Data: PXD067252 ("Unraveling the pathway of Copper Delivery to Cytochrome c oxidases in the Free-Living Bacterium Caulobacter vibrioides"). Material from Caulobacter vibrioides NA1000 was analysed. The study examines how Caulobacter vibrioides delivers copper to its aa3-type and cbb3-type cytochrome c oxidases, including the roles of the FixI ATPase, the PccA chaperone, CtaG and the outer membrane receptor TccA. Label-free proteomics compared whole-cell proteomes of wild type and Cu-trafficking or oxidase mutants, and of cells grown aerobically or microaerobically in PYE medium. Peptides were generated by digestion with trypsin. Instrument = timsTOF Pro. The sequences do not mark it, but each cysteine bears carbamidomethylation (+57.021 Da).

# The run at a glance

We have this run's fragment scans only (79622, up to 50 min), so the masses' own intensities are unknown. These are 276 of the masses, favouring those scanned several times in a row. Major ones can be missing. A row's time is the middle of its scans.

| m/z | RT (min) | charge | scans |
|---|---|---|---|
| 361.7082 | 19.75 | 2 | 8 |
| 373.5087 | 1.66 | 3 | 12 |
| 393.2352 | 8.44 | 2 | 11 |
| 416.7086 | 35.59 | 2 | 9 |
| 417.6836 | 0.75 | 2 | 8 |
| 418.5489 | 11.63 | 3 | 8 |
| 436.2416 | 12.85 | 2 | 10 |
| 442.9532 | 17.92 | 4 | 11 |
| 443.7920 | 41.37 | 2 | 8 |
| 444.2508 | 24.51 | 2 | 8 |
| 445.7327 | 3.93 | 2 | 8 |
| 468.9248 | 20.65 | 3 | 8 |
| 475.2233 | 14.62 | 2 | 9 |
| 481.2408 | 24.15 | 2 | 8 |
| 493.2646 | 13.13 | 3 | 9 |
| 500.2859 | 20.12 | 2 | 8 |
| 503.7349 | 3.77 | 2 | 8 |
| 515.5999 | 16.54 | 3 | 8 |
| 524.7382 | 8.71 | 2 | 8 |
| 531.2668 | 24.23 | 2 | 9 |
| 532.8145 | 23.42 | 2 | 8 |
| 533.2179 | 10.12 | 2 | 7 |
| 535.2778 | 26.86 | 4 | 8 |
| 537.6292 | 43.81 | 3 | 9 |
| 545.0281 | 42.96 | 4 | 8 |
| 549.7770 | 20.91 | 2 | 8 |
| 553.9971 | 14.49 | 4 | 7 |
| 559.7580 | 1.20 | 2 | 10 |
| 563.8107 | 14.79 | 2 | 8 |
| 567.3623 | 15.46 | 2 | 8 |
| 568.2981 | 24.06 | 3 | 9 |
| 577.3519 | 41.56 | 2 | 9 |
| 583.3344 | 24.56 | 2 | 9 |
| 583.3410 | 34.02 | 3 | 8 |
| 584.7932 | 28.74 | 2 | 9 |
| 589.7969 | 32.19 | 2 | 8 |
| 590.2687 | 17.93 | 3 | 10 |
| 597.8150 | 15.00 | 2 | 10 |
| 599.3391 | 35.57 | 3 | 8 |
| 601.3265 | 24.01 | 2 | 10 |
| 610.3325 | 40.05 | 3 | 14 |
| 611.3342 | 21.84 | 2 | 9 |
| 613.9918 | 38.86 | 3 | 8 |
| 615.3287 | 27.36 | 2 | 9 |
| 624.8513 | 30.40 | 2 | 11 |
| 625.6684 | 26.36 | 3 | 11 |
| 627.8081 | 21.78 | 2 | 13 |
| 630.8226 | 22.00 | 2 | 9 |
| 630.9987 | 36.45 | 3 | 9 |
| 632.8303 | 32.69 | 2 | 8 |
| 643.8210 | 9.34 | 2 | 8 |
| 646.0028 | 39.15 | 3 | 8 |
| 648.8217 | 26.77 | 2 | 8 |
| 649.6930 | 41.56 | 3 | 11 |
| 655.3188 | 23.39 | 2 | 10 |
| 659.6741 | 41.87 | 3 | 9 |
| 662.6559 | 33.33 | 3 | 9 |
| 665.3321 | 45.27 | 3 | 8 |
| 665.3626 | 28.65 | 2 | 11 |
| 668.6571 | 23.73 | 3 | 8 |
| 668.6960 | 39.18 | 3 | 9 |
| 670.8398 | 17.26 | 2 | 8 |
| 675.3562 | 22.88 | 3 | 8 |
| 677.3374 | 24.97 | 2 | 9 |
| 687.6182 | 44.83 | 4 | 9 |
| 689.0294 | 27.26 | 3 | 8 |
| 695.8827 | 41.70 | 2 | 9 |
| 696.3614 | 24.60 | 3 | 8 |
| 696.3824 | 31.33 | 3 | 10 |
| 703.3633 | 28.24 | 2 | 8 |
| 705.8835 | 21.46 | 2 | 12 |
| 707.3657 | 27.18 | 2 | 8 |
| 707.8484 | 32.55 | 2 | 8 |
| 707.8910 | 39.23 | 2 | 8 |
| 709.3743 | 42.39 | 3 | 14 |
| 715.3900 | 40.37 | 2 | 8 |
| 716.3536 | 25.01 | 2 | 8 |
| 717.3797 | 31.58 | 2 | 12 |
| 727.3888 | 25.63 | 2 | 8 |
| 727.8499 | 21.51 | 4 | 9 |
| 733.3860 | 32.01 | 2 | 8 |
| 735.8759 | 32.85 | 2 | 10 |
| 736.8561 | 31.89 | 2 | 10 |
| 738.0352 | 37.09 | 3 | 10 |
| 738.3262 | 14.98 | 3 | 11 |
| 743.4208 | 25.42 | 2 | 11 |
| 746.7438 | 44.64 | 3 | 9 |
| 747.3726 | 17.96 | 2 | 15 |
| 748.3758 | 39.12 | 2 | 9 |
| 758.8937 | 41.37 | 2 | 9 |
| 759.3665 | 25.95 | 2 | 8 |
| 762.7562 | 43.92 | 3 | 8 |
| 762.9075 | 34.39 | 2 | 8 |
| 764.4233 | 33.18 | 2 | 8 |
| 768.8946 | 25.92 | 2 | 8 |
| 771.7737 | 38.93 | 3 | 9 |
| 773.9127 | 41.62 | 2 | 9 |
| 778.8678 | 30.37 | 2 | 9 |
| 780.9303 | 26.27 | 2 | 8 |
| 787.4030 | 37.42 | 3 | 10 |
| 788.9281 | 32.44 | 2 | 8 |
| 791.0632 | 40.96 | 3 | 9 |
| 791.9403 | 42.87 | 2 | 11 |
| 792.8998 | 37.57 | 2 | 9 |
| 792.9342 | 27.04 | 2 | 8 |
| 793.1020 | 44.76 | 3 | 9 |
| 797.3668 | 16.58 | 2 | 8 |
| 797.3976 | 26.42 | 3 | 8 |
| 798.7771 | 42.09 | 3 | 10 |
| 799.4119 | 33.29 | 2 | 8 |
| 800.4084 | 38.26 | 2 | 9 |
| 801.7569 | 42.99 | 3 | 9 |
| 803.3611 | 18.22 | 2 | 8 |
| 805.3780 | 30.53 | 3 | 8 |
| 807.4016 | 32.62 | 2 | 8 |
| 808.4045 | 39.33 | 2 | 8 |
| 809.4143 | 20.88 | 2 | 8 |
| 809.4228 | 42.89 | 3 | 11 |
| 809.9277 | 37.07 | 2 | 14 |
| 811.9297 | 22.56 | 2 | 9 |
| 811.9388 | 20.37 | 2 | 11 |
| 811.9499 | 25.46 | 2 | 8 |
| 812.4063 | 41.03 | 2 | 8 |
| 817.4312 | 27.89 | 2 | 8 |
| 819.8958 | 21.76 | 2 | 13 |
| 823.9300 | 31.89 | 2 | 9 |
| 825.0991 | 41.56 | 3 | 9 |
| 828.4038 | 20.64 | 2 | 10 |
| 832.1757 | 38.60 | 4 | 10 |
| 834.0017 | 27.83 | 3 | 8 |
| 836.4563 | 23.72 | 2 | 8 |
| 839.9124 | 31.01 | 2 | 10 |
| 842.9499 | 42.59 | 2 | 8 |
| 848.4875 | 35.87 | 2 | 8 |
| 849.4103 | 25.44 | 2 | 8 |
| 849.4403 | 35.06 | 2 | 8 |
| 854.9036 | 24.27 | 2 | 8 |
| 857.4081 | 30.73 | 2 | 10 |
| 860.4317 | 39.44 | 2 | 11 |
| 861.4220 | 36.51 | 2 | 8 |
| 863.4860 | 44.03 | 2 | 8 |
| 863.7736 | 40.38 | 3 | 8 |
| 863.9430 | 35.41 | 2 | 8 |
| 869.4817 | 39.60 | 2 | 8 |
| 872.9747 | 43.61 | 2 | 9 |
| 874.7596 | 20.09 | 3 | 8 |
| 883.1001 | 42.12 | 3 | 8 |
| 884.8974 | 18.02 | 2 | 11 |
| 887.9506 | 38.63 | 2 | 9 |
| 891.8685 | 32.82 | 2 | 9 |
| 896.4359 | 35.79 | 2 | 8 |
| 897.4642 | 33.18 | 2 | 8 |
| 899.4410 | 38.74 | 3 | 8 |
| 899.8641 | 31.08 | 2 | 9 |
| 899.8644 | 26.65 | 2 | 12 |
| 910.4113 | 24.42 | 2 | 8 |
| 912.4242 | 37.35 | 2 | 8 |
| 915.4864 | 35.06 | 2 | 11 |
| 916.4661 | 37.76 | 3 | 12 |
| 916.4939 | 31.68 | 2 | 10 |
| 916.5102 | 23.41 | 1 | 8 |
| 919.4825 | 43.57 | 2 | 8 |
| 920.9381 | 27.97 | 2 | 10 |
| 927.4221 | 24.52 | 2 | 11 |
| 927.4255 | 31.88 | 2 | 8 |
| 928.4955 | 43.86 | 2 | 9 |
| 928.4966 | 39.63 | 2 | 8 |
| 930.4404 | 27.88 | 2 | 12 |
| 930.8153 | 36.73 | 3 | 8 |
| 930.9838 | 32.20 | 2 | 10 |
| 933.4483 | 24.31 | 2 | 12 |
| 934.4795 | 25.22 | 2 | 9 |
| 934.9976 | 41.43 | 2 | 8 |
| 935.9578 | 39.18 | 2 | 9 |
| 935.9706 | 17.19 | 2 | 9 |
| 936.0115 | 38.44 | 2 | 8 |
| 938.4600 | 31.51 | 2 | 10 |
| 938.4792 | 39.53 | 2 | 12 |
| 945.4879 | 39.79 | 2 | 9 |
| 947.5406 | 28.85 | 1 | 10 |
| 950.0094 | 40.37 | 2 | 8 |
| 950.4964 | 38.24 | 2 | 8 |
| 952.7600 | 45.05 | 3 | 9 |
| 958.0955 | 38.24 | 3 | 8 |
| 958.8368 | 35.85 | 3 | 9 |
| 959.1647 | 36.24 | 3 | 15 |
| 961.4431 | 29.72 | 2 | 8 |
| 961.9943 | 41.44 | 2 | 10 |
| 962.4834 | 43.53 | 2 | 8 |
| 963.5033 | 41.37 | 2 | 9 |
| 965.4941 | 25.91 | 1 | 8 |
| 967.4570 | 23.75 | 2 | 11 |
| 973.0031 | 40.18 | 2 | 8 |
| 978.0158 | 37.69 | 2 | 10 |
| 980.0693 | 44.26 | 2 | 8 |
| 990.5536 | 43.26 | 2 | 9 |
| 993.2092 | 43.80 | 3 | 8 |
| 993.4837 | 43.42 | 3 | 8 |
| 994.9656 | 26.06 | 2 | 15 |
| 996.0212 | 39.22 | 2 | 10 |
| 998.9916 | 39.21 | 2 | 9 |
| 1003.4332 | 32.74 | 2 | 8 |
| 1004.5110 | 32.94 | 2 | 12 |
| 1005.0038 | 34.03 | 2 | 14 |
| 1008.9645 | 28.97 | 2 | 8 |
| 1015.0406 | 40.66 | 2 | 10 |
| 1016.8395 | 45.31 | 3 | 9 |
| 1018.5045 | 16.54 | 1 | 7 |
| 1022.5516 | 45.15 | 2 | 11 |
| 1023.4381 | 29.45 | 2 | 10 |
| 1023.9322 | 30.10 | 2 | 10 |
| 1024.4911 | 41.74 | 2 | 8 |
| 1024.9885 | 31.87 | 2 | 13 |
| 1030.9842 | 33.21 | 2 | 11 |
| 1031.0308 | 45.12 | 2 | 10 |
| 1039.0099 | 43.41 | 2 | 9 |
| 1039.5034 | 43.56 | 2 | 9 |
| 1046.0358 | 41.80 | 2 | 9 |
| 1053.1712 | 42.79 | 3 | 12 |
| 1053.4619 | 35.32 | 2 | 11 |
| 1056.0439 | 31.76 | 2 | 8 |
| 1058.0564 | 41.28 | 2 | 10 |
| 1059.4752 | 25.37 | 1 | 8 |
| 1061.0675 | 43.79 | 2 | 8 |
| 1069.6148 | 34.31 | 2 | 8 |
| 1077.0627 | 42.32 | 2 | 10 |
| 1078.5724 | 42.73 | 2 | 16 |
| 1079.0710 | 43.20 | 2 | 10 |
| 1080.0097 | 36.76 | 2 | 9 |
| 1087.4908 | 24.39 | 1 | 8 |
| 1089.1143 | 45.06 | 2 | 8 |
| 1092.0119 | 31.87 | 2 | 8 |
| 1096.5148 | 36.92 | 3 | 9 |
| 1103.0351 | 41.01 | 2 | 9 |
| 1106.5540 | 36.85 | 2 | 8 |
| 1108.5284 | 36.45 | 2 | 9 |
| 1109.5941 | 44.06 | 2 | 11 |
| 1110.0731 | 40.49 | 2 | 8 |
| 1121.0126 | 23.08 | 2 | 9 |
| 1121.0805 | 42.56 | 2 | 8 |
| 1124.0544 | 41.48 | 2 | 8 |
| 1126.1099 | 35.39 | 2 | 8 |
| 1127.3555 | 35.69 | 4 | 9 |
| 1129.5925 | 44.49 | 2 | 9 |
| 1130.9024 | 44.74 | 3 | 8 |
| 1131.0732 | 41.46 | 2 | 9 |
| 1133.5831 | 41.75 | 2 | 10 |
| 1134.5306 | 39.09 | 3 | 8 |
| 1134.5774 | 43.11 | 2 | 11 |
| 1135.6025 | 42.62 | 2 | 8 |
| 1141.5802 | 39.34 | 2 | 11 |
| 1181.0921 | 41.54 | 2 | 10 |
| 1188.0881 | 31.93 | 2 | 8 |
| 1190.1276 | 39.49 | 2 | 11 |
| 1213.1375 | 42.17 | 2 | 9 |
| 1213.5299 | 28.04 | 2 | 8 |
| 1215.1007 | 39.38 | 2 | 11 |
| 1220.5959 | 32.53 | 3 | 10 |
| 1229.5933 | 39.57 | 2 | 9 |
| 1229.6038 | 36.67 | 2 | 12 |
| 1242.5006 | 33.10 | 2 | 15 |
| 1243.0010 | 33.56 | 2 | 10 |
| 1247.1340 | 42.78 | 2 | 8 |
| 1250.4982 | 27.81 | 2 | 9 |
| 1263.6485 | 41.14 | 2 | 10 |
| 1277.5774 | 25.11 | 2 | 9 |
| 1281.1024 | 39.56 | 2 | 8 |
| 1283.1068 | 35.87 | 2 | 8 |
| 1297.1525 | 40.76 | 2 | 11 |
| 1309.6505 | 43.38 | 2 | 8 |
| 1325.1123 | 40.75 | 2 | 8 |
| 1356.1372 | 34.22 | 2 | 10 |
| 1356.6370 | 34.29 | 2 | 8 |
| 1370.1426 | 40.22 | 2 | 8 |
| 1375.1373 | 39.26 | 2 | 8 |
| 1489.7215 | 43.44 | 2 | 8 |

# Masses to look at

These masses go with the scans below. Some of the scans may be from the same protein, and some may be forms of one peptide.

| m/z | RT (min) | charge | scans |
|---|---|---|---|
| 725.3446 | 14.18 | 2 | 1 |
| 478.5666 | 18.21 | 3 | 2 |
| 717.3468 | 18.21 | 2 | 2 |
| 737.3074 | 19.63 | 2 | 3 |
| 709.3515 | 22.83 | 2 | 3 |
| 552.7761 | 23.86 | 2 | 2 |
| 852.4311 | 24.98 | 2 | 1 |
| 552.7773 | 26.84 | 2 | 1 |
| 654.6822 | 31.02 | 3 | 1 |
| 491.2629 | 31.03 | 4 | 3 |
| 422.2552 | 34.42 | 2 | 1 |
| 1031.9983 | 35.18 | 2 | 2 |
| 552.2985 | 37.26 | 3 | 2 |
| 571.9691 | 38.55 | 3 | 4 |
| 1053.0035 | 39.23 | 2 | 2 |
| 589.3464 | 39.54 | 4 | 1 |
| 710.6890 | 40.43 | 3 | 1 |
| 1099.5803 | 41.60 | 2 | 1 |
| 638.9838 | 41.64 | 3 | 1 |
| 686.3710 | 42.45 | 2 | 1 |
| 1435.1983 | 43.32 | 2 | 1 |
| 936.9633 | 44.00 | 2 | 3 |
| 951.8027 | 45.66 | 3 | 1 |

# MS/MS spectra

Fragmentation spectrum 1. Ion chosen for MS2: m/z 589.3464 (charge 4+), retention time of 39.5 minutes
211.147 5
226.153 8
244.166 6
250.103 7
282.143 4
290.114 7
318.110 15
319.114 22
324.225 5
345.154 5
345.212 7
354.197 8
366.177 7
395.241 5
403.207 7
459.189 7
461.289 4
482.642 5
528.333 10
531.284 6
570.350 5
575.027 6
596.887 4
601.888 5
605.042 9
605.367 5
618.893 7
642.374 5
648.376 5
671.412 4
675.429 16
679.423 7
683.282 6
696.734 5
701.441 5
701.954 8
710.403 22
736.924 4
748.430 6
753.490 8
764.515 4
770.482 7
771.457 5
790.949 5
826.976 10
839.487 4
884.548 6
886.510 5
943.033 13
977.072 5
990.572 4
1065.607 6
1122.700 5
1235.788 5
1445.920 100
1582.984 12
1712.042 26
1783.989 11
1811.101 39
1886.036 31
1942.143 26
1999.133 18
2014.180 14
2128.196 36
Peak identities:
int. PI 211.147
y2+ 244.166
y3+ 345.212
int. VEH 366.177
int. HPIL 461.289
y13+++ 482.642
y14+++ 528.333
y7+ 753.490
y10+ 1122.700
y11+ 1235.788
y13+ 1445.920
y14+ 1582.984
y15+ 1712.042
y16+ 1811.101
y17+ 1942.143
y19+ 2128.196
Proposed sequence: LLDAMVEHPILVNRPIVVTPK (99%)
Protein: Arsenate reductase (CCNA_01571, A0A0H3C8A8)

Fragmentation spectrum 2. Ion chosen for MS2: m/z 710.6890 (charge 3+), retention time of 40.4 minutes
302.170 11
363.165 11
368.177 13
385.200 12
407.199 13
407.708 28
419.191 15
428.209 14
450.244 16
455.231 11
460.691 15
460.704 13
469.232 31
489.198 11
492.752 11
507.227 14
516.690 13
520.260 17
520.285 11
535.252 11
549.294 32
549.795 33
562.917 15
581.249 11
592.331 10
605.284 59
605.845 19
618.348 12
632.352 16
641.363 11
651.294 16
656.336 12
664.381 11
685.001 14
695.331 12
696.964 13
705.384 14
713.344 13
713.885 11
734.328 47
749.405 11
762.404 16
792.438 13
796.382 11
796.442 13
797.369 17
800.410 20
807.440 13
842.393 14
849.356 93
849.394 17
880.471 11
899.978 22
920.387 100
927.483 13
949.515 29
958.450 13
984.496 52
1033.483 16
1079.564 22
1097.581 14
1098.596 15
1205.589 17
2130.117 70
Peak identities:
b8++ 407.708
y3+ 419.191
b9-H2O++ 455.231
y8++ 460.704
y4-NH3+ 489.198
b10++ 492.752
b11++ 549.294
b11++ 13C 549.795
y5+ 605.284
b12++ 605.845
b13-H2O++ 632.352
b13++ 641.363
b7-H2O+ 695.331
b7+ 713.344
y6+ 734.328
b8-H2O+ 796.382
b8-NH3+ 797.369
y15-H2O++ 800.410
y7+ 849.356
y8+ 920.387
b9+ 927.483
b10+ 984.496
y9+ 1033.483
b11-H2O+ 1079.564
b11+ 1097.581
Proposed sequence: EKGTPAETLGLLADEVSDER (99%)
Protein: Arsenate reductase (CCNA_01571, A0A0H3C8A8)

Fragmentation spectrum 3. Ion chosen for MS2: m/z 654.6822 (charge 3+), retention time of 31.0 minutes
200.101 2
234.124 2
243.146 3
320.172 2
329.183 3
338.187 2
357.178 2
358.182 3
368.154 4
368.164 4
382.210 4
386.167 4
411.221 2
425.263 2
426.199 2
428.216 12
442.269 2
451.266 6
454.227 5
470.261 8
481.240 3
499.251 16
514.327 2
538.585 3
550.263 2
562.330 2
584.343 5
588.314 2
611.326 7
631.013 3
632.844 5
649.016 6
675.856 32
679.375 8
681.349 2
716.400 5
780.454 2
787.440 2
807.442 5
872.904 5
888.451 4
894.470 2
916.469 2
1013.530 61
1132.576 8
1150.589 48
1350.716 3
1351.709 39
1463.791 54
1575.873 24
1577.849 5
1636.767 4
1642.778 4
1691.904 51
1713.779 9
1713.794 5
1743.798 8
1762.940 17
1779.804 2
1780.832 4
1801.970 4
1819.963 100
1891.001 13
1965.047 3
Peak identities:
b3+ 200.101
int. GADL 357.178
b5-H2O+ 368.154
b5+ 386.167
y3+ 425.263
int. ISIH 451.266
b6-H2O+ 481.240
b6+ 499.251
y4+ 562.330
b12++ 588.314
p-NH3+++ 649.016
y12++ 675.856
b8-H2O+ 681.349
y6+ 716.400
y7+ 787.440
b18++ 894.470
y8+ 916.469
y9+ 1013.530
y10-H2O+ 1132.576
y10+ 1150.589
y12+ 1350.716
y13+ 1463.791
y15+ 1691.904
y16+ 1762.940
y17-H2O+ 1801.970
y17+ 1819.963
y18+ 1891.001
Proposed sequence: AAGADLISIHPEAGPHLHR (50%) / AAGADIISIHPEAGPHLHR (50%)
Protein: Ribulose-phosphate 3-epimerase (rpe, A0A0H3C4H5)

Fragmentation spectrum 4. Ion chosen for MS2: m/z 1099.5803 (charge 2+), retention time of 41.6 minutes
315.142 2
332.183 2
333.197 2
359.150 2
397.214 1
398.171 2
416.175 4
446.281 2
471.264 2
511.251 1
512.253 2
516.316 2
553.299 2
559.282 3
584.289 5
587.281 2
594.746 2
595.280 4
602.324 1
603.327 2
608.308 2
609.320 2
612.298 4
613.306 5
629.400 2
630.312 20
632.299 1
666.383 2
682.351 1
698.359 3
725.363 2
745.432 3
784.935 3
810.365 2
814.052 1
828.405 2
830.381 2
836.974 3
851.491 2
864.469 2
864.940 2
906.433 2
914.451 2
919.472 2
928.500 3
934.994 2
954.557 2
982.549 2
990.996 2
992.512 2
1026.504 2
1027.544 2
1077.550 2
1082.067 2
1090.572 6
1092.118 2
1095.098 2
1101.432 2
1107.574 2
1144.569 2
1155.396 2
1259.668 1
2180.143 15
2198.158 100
Peak identities:
b5-H2O+ 511.251
y5+ 516.316
b6-H2O+ 612.298
y6+ 629.400
b6+ 630.312
y15++ 784.935
b8+ 828.405
y18-NH3++ 919.472
y9+ 954.557
y19++ 992.512
p-H2O++ 1090.572
p+ 2198.158
Proposed sequence: ITEQGTPTLTDSPLDLAIQGK (90%)
Protein: Flagellar basal-body rod protein FlgG (flgG, Q06172)

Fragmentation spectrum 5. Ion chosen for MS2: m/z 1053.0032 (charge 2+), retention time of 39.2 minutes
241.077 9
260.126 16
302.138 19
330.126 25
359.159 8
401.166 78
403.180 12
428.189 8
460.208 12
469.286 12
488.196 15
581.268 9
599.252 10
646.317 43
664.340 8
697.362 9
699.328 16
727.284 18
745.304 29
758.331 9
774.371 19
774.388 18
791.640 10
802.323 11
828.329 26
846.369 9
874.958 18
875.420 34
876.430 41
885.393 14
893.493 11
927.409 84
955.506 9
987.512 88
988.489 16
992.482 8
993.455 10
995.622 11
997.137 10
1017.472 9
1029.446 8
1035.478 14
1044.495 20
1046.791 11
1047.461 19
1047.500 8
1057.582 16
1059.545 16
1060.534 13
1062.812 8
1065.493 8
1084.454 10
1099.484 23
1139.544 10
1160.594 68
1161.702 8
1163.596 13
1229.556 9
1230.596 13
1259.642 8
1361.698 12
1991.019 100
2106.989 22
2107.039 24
Peak identities:
b2-H2O+ 241.077
a3+ 302.138
b3+ 330.126
b4+ 401.166
b5+ 488.196
y5+ 646.317
b7-H2O+ 727.284
b7+ 745.304
y6+ 774.371
b8-H2O+ 828.329
y7+ 875.420
b9-H2O+ 927.409
y8+ 988.489
b10-NH3+ 1029.446
p-NH3++ 1044.495
y9+ 1059.545
b11-H2O+ 1099.484
y10+ 1160.594
b12+ 1230.596
y11+ 1259.642
Proposed sequence: [+42.0106]-TDAASQETVTALTQDELNR (99%)
Protein: FeS assembly SUF system protein (CCNA_01935, A0A0H3C9H0)

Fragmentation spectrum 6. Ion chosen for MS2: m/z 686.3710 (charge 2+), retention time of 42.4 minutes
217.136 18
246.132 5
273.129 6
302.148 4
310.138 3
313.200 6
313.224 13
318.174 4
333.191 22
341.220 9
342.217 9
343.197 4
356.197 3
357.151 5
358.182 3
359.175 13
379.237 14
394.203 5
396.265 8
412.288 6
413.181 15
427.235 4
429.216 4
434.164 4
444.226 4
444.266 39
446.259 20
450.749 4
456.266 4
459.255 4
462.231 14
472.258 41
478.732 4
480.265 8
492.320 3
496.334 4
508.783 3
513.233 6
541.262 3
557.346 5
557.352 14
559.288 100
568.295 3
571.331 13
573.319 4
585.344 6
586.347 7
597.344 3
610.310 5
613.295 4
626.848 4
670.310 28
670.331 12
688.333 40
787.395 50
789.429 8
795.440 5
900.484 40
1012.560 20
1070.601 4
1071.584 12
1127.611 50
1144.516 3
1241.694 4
Peak identities:
a2+ 217.136
b3+ 302.148
y2+ 333.191
int. LGGL 341.220
b4+ 359.175
y6++ 394.203
int. PEW 413.181
y3-H2O+ 444.226
a5+ 444.266
y7++ 450.749
y3+ 462.231
b5+ 472.258
a6+ 557.346
y4+ 559.288
b6+ 585.344
y5-H2O+ 670.310
y5+ 688.333
y6+ 787.395
b8-H2O+ 795.440
y7+ 900.484
y9+ 1070.601
y10+ 1127.611
Proposed sequence: MLGGLIVEPEWK (99%)
Protein: MarR-family transcriptional regulator (CCNA_01271, A0A0H3C6Y2)

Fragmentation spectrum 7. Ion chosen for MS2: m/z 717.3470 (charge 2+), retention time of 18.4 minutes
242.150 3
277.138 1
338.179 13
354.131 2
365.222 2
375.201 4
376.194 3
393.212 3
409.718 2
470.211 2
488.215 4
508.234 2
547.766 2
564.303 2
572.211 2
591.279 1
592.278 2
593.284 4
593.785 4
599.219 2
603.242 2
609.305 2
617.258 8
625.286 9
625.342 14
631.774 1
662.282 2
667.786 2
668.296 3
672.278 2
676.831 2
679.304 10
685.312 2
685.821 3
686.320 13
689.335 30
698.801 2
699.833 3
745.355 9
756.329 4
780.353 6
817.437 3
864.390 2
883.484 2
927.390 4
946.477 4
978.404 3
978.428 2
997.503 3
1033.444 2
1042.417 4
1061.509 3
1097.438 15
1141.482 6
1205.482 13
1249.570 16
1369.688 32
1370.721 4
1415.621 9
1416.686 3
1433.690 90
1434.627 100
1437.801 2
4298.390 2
Peak identities:
b3+ 242.150
b5-H2O+ 470.211
b5+ 488.215
b11-H2O++ 547.766
y5+ 592.278
y11-CH4SO++ 593.284
y11-CH4SO++ 13C 593.785
b6+ 617.258
y11++ 625.286
y6-CH4SO+ 625.342
y6+ 689.335
b7+ 745.355
y7+ 817.437
y8+ 946.477
y9-CH4SO+ 997.503
y9+ 1061.509
y11+ 1249.570
p+ 1433.690
Proposed sequence: AIGMDEKPAQAM[+15.9949]R (99%)
Protein: Phosphate acyltransferase (plsX, Q9A8I5)
Probably co-isolated: TKYDM[+15.9949]TPEDYR, charge 2, m/z 717.81; its peaks: b3+ 393.212, y5+ 679.304, y6+ 780.353, y7+ 927.390, y8+ 1042.417, b9+ 1097.438, y9+ 1205.482

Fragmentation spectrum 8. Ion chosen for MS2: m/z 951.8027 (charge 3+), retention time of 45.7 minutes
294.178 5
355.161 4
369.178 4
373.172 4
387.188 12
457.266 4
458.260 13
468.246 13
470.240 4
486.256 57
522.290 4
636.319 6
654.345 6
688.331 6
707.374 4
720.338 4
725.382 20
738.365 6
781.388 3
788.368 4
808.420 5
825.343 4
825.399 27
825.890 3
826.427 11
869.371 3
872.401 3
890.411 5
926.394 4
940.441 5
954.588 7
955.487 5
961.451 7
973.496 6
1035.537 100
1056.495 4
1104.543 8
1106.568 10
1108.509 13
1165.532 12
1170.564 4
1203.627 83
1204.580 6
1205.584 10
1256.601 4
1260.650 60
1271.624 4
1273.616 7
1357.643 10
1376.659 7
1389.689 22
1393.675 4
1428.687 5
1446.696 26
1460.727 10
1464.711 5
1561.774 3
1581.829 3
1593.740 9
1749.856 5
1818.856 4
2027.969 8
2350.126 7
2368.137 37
Peak identities:
y2+ 294.178
b4-H2O+ 355.161
b4+ 373.172
int. GDTL 387.188
a5+ 458.260
b5-H2O+ 468.246
b5+ 486.256
y4+ 522.290
b7+ 654.345
b8-H2O+ 707.374
b8+ 725.382
y6+ 738.365
y15++ 781.388
b9-H2O+ 808.420
y7+ 825.399
b9+ 826.427
b10-H2O+ 955.487
b10+ 973.496
y9+ 1035.537
y20-NH3++ 1056.495
b11+ 1104.543
y10+ 1106.568
y11+ 1203.627
b12+ 1205.584
y12+ 1260.650
y13+ 1389.689
b14+ 1393.675
b15-H2O+ 1446.696
y14+ 1460.727
b15+ 1464.711
y15+ 1561.774
b16+ 1593.740
y17+ 1749.856
b19+ 1818.856
y19+ 2027.969
y23-H2O+ 2350.126
y23+ 2368.137
Proposed sequence: VGDTLPAATFMTSTAEGPAPISTDDIFK (99%)
Protein: Glutathione-dependent peroxiredoxin (CCNA_03505, A0A0H3CD91)

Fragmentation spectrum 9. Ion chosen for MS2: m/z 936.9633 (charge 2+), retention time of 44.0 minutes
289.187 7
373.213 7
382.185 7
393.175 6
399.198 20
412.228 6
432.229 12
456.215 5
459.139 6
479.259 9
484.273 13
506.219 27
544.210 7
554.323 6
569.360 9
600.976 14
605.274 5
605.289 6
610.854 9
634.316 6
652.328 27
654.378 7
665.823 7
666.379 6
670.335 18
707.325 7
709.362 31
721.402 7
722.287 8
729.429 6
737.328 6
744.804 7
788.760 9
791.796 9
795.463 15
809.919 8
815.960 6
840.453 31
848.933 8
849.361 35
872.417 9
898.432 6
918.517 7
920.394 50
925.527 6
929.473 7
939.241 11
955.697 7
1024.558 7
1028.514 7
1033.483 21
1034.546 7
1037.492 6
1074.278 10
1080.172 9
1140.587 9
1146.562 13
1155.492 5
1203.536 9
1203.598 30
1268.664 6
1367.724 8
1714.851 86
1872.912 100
Compared with scan 2, this peptide measures about 257.13 Da lighter. The peaks in common include scan 2's y5+, y7+, y8+ and y9+. Moved by the same mass: that scan's b7+ to 456.215 (b5+ here), b9+ to 670.335 (b7+ here), b11+ to 840.453 (b9+ here).
Peak identities:
b5+ 456.215
y4+ 506.219
y5+ 605.289
b7-H2O+ 652.328
b7+ 670.335
y13++ 709.362
b9+ 840.453
y16-H2O++ 848.933
y7+ 849.361
y8+ 920.394
b11+ 1024.558
y9+ 1033.483
y10+ 1146.562
y11+ 1203.598
b14+ 1367.724
y16+ 1714.851
p+ 1872.912
Proposed sequence: GTPAETLGLLADEVSDER (99%)
Protein: Arsenate reductase (CCNA_01571, A0A0H3C8A8)

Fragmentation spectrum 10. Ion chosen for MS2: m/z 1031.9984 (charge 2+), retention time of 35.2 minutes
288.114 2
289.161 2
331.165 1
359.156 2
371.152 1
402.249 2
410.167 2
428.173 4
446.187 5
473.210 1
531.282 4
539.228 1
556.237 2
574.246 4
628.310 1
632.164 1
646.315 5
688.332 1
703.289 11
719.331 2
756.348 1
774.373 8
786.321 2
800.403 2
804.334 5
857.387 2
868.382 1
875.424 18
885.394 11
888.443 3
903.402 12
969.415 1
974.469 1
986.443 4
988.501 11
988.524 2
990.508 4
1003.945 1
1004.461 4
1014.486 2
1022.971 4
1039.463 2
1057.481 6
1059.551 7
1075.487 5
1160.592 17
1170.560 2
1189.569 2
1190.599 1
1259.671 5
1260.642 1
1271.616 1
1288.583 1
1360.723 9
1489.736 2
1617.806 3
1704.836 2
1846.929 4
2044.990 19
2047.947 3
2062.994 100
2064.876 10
Against scan 5, the neutral mass is about 42.01 Da lighter. Shared peaks include scan 5's y5+, y6+, y7+, y8+, y9+ and y10+. Shifted by that mass: scan 5's b3+ to 288.114, b4+ to 359.156, b5+ to 446.187, b7+ to 703.289.
Peak identities:
b3+ 288.114
y2+ 289.161
b4+ 359.156
y3+ 402.249
b5-H2O+ 428.173
b5+ 446.187
y4+ 531.282
b6-H2O+ 556.237
b6+ 574.246
y5-H2O+ 628.310
y5+ 646.315
b7+ 703.289
y6+ 774.373
b8-H2O+ 786.321
y14-H2O++ 800.403
b8+ 804.334
y7+ 875.424
b9-H2O+ 885.394
y16++ 888.443
b9+ 903.402
b10-H2O+ 986.443
y8+ 988.501
b10+ 1004.461
b11-H2O+ 1057.481
y9+ 1059.551
b11+ 1075.487
y10+ 1160.592
b12-H2O+ 1170.560
y11+ 1259.671
b13-H2O+ 1271.616
y12+ 1360.723
y13+ 1489.736
y14+ 1617.806
y15+ 1704.836
y17+ 1846.929
p+ 2062.994
Proposed sequence: TDAASQETVTALTQDELNR (99%)
Protein: FeS assembly SUF system protein (CCNA_01935, A0A0H3C9H0)

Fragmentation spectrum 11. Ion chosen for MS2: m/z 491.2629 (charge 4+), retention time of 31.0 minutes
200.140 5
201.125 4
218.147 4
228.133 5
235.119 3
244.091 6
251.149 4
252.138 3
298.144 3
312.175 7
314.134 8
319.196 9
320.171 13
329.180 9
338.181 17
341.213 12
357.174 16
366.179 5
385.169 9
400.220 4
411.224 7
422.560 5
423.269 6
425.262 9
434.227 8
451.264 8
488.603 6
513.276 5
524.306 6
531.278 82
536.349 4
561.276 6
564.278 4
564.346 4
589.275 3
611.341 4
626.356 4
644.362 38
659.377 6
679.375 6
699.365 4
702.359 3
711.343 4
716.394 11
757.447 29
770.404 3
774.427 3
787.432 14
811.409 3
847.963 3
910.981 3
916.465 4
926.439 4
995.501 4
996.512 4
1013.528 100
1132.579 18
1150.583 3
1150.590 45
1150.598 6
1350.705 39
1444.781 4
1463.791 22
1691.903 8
Peak identities:
int. GAD 244.091
y2+ 312.175
int. SIH-H2O 320.171
int. SIH 338.181
int. GADL 357.174
y3+ 425.262
int. ISIH 451.264
y13+++ 488.603
int. PEAGPH 589.275
y5+ 659.377
b8+ 699.365
y6+ 716.394
y7-NH3+ 770.404
y7+ 787.432
y8+ 916.465
y9-H2O+ 995.501
y9-NH3+ 996.512
y9+ 1013.528
y10-H2O+ 1132.579
y10+ 1150.583
y12+ 1350.705
y13+ 1463.791
y15+ 1691.903
Proposed sequence: AAGADLISIHPEAGPHLHR (50%) / AAGADIISIHPEAGPHLHR (50%)
Protein: Ribulose-phosphate 3-epimerase (rpe, A0A0H3C4H5)

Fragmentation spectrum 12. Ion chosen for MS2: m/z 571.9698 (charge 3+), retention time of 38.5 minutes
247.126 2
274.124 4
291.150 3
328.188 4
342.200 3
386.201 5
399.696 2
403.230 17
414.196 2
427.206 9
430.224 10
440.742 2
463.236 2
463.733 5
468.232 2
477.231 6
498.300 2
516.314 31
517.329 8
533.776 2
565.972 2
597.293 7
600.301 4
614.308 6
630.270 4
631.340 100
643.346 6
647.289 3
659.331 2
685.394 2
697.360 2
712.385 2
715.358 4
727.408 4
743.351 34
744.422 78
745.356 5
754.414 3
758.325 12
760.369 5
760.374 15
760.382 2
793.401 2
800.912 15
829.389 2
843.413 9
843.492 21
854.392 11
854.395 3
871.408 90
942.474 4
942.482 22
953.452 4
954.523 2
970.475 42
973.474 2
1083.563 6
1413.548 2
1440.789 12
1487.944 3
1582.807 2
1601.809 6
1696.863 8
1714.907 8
Peak identities:
b2+ 274.124
int. VLD 328.188
int. LDL 342.200
y3-NH3+ 386.201
y3+ 403.230
b7-H2O++ 427.206
b3+ 430.224
b8-NH3++ 477.231
y4-H2O+ 498.300
y4+ 516.314
b9-NH3++ 533.776
p-H2O+++ 565.972
b5+ 614.308
y5+ 631.340
y12-NH3++ 712.385
a6+ 715.358
b6+ 743.351
y6+ 744.422
y13++ 800.912
a7+ 843.413
y7+ 843.492
b7-NH3+ 854.392
b7+ 871.408
a8+ 942.482
b8-NH3+ 953.452
y8-NH3+ 954.523
b8+ 970.475
b9+ 1083.563
y12+ 1440.789
y13-H2O+ 1582.807
Proposed sequence: LCRPSEQVLDLLDR (99%)
Protein: Arsenate reductase (CCNA_01571, A0A0H3C8A8)

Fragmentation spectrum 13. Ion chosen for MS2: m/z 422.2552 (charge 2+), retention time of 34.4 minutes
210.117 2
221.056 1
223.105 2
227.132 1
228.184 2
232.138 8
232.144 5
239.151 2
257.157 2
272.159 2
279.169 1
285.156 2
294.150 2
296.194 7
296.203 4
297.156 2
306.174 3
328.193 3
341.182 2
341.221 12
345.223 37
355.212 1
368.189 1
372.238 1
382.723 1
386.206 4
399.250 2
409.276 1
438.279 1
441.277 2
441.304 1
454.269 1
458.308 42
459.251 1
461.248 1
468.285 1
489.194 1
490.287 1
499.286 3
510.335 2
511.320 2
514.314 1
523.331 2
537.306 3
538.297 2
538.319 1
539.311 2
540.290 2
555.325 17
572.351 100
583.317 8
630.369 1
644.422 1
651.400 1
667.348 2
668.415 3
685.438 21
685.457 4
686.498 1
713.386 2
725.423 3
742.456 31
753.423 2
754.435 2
Peak identities:
y2+ 232.138
b3+ 272.159
int. GLN 285.156
y3-NH3+ 328.193
y3+ 345.223
b4-H2O+ 368.189
b4+ 386.206
y4-NH3+ 441.277
y4+ 458.308
b5+ 499.286
y5-NH3+ 555.325
y5+ 572.351
y6-NH3+ 668.415
y6+ 685.438
y7-NH3+ 725.423
y7+ 742.456
Proposed sequence: TGLNLLGR (99%)
Protein: Probable nicotinate-nucleotide pyrophosphorylase [carboxylating] (CCNA_03009, A0A0H3CB69)

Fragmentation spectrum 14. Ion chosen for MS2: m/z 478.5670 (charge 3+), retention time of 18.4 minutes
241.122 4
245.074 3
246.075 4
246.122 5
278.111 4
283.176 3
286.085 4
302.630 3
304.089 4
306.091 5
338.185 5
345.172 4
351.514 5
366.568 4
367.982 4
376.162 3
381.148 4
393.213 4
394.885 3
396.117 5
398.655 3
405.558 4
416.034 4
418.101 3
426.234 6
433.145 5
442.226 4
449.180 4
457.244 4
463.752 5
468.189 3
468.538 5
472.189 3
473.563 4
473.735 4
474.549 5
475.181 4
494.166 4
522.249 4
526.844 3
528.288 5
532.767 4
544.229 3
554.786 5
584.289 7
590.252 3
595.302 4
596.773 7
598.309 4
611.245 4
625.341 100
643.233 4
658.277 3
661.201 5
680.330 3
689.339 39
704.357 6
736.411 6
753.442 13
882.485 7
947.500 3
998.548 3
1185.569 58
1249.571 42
Peak identities:
y6++ 345.172
y3-NH3+ 376.162
int. EKPA 426.234
y8++ 473.735
y9-H2O++ 522.249
y5-CH4SO+ 528.288
y10++ 596.773
y6-CH4SO+ 625.341
y6+ 689.339
y11-CH4SO+ 1185.569
y11+ 1249.571
Proposed sequence: AIGMDEKPAQAM[+15.9949]R (90%)
Protein: Phosphate acyltransferase (plsX, Q9A8I5)

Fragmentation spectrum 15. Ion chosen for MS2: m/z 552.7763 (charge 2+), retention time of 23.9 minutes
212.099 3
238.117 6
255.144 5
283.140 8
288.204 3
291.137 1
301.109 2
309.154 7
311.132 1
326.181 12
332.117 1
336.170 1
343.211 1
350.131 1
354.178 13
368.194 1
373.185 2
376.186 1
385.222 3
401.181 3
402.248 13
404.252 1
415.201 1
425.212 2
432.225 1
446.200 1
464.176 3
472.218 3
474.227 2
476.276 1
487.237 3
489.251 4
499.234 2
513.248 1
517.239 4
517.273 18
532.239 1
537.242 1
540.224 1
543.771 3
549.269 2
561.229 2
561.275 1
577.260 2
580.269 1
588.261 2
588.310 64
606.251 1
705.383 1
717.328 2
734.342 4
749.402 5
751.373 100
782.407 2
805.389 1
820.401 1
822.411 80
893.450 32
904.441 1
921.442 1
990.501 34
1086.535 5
Peak identities:
a4+ 255.144
b4+ 283.140
y2+ 288.204
a5+ 326.181
b5-H2O+ 336.170
b5+ 354.178
y6++ 376.186
y3-NH3+ 385.222
y3+ 402.248
int. YADN 464.176
y9-NH3++ 487.237
b6-H2O+ 499.234
b6+ 517.239
y4+ 517.273
p-H2O++ 543.771
y5+ 588.310
y6-NH3+ 734.342
y6+ 751.373
y7-NH3+ 805.389
y7+ 822.411
y8+ 893.450
y9+ 990.501
Proposed sequence: GGPAAYADNIR (99%)
Protein: Ribulose-phosphate 3-epimerase (rpe, A0A0H3C4H5)

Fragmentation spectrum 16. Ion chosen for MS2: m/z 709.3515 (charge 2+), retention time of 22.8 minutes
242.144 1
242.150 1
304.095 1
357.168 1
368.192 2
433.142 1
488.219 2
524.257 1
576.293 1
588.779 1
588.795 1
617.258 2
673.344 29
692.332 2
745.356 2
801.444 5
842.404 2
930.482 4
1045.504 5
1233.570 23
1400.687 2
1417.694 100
Compared with scan 14, this peptide measures about 15.99 Da lighter. Shifted by that mass, divided by the ion's charge: that scan's y6+ to 673.344, y10++ to 588.779, y11+ to 1233.570.
Peak identities:
b3+ 242.150
int. GMD 304.095
int. PAQA 368.192
int. GMDE 433.142
b5+ 488.219
y5+ 576.293
y10++ 588.779
b6+ 617.258
y6+ 673.344
b7+ 745.356
y7+ 801.444
b8+ 842.404
y8+ 930.482
y9+ 1045.504
y11+ 1233.570
p+ 1417.694
Proposed sequence: AIGMDEKPAQAMR (99%)
Protein: Phosphate acyltransferase (plsX, Q9A8I5)

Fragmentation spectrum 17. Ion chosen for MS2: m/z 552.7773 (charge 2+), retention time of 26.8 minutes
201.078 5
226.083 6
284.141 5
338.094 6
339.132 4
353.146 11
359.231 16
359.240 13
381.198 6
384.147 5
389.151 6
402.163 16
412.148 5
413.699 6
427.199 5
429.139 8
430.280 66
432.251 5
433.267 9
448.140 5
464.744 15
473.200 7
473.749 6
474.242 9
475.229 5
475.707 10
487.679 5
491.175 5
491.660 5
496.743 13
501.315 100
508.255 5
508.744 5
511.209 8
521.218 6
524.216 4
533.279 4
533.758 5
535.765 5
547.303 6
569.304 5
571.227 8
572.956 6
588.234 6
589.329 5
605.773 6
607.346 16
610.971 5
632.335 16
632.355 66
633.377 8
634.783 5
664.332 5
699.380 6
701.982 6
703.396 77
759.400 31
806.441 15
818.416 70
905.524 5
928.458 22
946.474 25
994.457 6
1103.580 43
Peak identities:
y3+ 359.240
b4-H2O+ 384.147
int. DAMA 389.151
b4+ 402.163
y4+ 430.280
y9-H2O++ 464.744
b5+ 473.200
y9++ 473.749
y5+ 501.315
y10-H2O++ 508.255
y10-NH3++ 508.744
y6+ 632.355
y7+ 703.396
y8+ 818.416
y9-H2O+ 928.458
y9+ 946.474
Proposed sequence: ASQDAMAALAR (99%)
Protein: Aspartate racemase (CCNA_02113, A0A0H3C877)

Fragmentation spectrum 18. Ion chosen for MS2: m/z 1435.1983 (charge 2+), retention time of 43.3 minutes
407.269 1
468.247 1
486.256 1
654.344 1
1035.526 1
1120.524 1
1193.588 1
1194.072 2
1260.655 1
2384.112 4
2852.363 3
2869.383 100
Compared with scan 8, this peptide measures about 16.00 Da heavier. The peaks in common include that scan's b5+, b7+, y9+ and y12+. Shifted by that mass: that scan's b11+ to 1120.524, y23+ to 2384.112.
Peak identities:
y3+ 407.269
b5-H2O+ 468.247
b5+ 486.256
b7+ 654.344
y9+ 1035.526
b11+ 1120.524
y12+ 1260.655
y23+ 2384.112
p+ 2869.383
Proposed sequence: VGDTLPAATFM[+15.9949]TSTAEGPAPISTDDIFK (60%) / anything else (40%)
Protein: Glutathione-dependent peroxiredoxin (CCNA_03505, A0A0H3CD91), if the peptide is right

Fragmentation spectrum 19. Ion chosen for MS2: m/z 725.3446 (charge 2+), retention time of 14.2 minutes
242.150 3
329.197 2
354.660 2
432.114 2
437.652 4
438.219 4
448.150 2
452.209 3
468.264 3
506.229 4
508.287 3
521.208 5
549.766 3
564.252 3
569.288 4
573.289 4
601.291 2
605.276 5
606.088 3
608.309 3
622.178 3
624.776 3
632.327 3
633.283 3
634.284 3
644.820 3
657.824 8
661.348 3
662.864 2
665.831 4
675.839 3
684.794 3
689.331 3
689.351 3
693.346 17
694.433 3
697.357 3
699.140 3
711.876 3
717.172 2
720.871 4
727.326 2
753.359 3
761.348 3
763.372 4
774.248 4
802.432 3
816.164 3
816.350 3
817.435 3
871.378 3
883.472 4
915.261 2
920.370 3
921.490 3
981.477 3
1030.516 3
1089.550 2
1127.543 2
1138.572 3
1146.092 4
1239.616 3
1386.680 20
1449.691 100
Against scan 7, the neutral mass is about 16.00 Da heavier. The peaks in common include scan 7's b3+, y6+ and y7+. Shifted by that mass, divided by the ion's charge: that scan's b7+ to 761.348, y11++ to 633.283.
Peak identities:
b3+ 242.150
y11-NH3++ 624.776
y11++ 633.283
y6+ 689.331
p-CH4SO++ 693.346
b7+ 761.348
y7+ 817.435
Proposed sequence: AIGM[+15.9949]DEKPAQAM[+15.9949]R (90%)
Protein: Phosphate acyltransferase (plsX, Q9A8I5)

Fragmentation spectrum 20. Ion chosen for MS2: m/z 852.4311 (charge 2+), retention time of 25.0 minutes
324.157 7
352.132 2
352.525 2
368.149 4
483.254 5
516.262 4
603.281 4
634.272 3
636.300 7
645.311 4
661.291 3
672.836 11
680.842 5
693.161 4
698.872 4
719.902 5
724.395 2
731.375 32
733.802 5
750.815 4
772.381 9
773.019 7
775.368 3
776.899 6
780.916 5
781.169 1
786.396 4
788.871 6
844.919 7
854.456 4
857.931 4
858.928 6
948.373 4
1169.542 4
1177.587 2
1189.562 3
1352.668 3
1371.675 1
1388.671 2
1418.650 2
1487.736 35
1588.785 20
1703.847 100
Peak identities:
b4+ 483.254
int. PEQFT 603.281
b11-H2O++ 636.300
b11++ 645.311
b6+ 731.375
b14-NH3++ 786.396
b12+ 1388.671
b13+ 1487.736
b14+ 1588.785
p+ 1703.847
Proposed sequence: KPEQFTKEDGEVVTP (90%)
Protein: Arsenate reductase (CCNA_01571, A0A0H3C8A8)

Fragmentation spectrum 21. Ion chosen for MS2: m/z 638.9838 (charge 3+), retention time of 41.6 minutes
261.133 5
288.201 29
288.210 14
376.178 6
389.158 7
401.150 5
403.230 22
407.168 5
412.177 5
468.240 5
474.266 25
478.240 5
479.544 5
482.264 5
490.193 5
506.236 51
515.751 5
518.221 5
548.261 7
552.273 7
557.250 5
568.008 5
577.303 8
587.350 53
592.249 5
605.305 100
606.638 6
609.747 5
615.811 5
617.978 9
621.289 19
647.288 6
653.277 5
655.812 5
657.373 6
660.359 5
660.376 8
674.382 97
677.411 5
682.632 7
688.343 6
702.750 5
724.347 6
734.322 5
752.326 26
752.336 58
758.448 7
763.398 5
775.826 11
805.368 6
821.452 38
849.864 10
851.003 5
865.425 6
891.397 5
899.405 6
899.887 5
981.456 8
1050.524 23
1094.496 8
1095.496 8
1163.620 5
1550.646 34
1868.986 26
Peak identities:
y2+ 288.201
b4-H2O+ 389.158
y3+ 403.230
b4+ 407.168
y4+ 474.266
a5+ 478.240
int. M[+15.9949]LDN 490.193
b5+ 506.236
y5+ 587.350
b6+ 605.305
b11++ 621.289
y6+ 674.382
b7-CH4SO+ 688.343
a7+ 724.347
b7-H2O+ 734.322
b7+ 752.336
b15-H2O++ 805.368
y7+ 821.452
b8+ 865.425
y9+ 1050.524
b10+ 1094.496
b10+ 13C 1095.496
y10+ 1163.620
Proposed sequence: HGPDVVM[+15.9949]LDNFSLADLR (99%)
Protein: Probable nicotinate-nucleotide pyrophosphorylase [carboxylating] (CCNA_03009, A0A0H3CB69)

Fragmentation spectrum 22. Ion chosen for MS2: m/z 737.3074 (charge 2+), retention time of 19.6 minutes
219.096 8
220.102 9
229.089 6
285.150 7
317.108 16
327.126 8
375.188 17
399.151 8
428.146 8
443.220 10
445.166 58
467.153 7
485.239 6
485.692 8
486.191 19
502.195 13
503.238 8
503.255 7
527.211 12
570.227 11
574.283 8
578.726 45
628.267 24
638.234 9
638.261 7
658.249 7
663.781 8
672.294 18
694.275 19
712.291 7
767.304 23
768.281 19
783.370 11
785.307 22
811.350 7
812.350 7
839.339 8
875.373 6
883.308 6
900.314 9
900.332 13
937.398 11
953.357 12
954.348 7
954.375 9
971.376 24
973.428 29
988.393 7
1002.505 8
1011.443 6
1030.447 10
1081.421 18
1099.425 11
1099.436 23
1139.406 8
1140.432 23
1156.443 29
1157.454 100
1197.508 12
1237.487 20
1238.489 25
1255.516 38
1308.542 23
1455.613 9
Peak identities:
y2+ 219.096
b4+ 317.108
y4+ 375.188
int. PGED 399.151
b5-NH3+ 428.146
b5+ 445.166
y5-H2O+ 485.239
b6+ 502.195
y5+ 503.238
y6+ 574.283
b8-H2O+ 638.261
y7-NH3+ 672.294
b9-H2O+ 767.304
b9-NH3+ 768.281
b9+ 785.307
y9+ 875.373
b10-NH3+ 883.308
b10+ 900.332
b11-H2O+ 953.357
b11-NH3+ 954.348
b11+ 971.376
y11-H2O+ 1011.443
b12-H2O+ 1081.421
b12+ 1099.425
b13-NH3+ 1139.406
b13+ 1156.443
y13-NH3+ 1197.508
b14-H2O+ 1237.487
b14-NH3+ 1238.489
b14+ 1255.516
b15-H2O+ 1308.542
Proposed sequence: SGDGQGPGEDAQGVAE (99%)
Protein: Phosphate acyltransferase (plsX, Q9A8I5)

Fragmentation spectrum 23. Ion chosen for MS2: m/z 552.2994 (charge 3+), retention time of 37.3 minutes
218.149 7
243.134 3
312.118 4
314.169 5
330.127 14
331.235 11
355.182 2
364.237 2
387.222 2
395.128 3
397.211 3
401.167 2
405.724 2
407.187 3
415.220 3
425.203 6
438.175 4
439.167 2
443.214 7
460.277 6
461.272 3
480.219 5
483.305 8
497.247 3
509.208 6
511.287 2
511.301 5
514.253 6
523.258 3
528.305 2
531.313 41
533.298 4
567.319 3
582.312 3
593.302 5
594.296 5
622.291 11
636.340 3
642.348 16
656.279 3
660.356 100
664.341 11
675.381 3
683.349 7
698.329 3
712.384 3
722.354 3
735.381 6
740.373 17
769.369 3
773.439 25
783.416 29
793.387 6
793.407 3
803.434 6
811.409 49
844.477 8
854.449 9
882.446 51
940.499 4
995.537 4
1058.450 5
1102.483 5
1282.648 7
Peak identities:
y2+ 218.149
int. IE 243.134
int. EAE-H2O 312.118
int. AIE 314.169
int. EAE 330.127
y3+ 331.235
int. LLH 364.237
y7++ 387.222
int. IEAE 443.214
y4+ 460.277
a4+ 483.305
b4+ 511.301
y5+ 531.313
y6-H2O+ 642.348
y6+ 660.356
b6+ 683.349
b7-H2O+ 722.354
b7+ 740.373
y7+ 773.439
a8+ 783.416
b8-H2O+ 793.407
b8+ 811.409
y8+ 844.477
a9+ 854.449
b9+ 882.446
b10+ 995.537
Proposed sequence: FLLHGDGAAIEAELAK (99%)
Protein: Phosphate acyltransferase (plsX, Q9A8I5)

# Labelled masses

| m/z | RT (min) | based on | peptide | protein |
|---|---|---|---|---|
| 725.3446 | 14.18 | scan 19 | AIGM[+15.9949]DEKPAQAM[+15.9949]R | plsX |
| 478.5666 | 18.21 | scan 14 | AIGMDEKPAQAM[+15.9949]R | plsX |
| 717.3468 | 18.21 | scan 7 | AIGMDEKPAQAM[+15.9949]R | plsX |
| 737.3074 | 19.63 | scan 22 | SGDGQGPGEDAQGVAE | plsX |
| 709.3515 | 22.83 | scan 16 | AIGMDEKPAQAMR | plsX |
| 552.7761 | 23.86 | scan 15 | GGPAAYADNIR | rpe |
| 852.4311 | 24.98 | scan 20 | KPEQFTKEDGEVVTP | Arsenate reductase (A0A0H3C8A8) |
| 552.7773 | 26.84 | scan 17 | ASQDAMAALAR | Aspartate racemase (A0A0H3C877) |
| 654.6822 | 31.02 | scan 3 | AAGADLISIHPEAGPHLHR (I or L uncertain) | rpe |
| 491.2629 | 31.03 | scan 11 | AAGADLISIHPEAGPHLHR (I or L uncertain) | rpe |
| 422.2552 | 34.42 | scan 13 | TGLNLLGR | Probable nicotinate-nucleotide pyrophosphorylase [carboxylating] (A0A0H3CB69) |
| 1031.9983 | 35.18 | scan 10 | TDAASQETVTALTQDELNR | FeS assembly SUF system protein (A0A0H3C9H0) |
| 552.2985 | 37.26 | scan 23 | FLLHGDGAAIEAELAK | plsX |
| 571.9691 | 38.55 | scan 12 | LCRPSEQVLDLLDR | Arsenate reductase (A0A0H3C8A8) |
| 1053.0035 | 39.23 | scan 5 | [+42.0106]-TDAASQETVTALTQDELNR | FeS assembly SUF system protein (A0A0H3C9H0) |
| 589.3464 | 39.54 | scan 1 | LLDAMVEHPILVNRPIVVTPK | Arsenate reductase (A0A0H3C8A8) |
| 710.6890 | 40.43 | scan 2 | EKGTPAETLGLLADEVSDER | Arsenate reductase (A0A0H3C8A8) |
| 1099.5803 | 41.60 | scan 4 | ITEQGTPTLTDSPLDLAIQGK | flgG |
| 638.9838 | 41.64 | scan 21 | HGPDVVM[+15.9949]LDNFSLADLR | Probable nicotinate-nucleotide pyrophosphorylase [carboxylating] (A0A0H3CB69) |
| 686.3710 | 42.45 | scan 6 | MLGGLIVEPEWK | MarR-family transcriptional regulator (A0A0H3C6Y2) |
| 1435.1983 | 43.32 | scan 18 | VGDTLPAATFM[+15.9949]TSTAEGPAPISTDDIFK (uncertain) | Glutathione-dependent peroxiredoxin (A0A0H3CD91), if the peptide is right |
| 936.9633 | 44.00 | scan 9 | GTPAETLGLLADEVSDER | Arsenate reductase (A0A0H3C8A8) |
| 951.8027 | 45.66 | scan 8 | VGDTLPAATFMTSTAEGPAPISTDDIFK | Glutathione-dependent peroxiredoxin (A0A0H3CD91) |

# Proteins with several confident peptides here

- Scans 1, 2, 9, 12 and 20: 5 peptides of Arsenate reductase (CCNA_01571, A0A0H3C8A8). These scans cover residues 65-105 and 109-137 of its 137 residues.
- Scans 3, 11 and 15: 2 peptides of Ribulose-phosphate 3-epimerase (rpe, A0A0H3C4H5). These scans cover residues 82-100 and 204-214 of its 219 residues.
- Scans 7, 14, 16, 19, 22 and 23: 3 peptides of Phosphate acyltransferase (plsX, Q9A8I5). These scans cover residues 37-52, 68-80 and 345-360 of its 360 residues.
- Scans 13 and 21: 2 peptides of Probable nicotinate-nucleotide pyrophosphorylase [carboxylating] (CCNA_03009, A0A0H3CB69). These scans cover residues 104-111 and 213-229 of its 282 residues.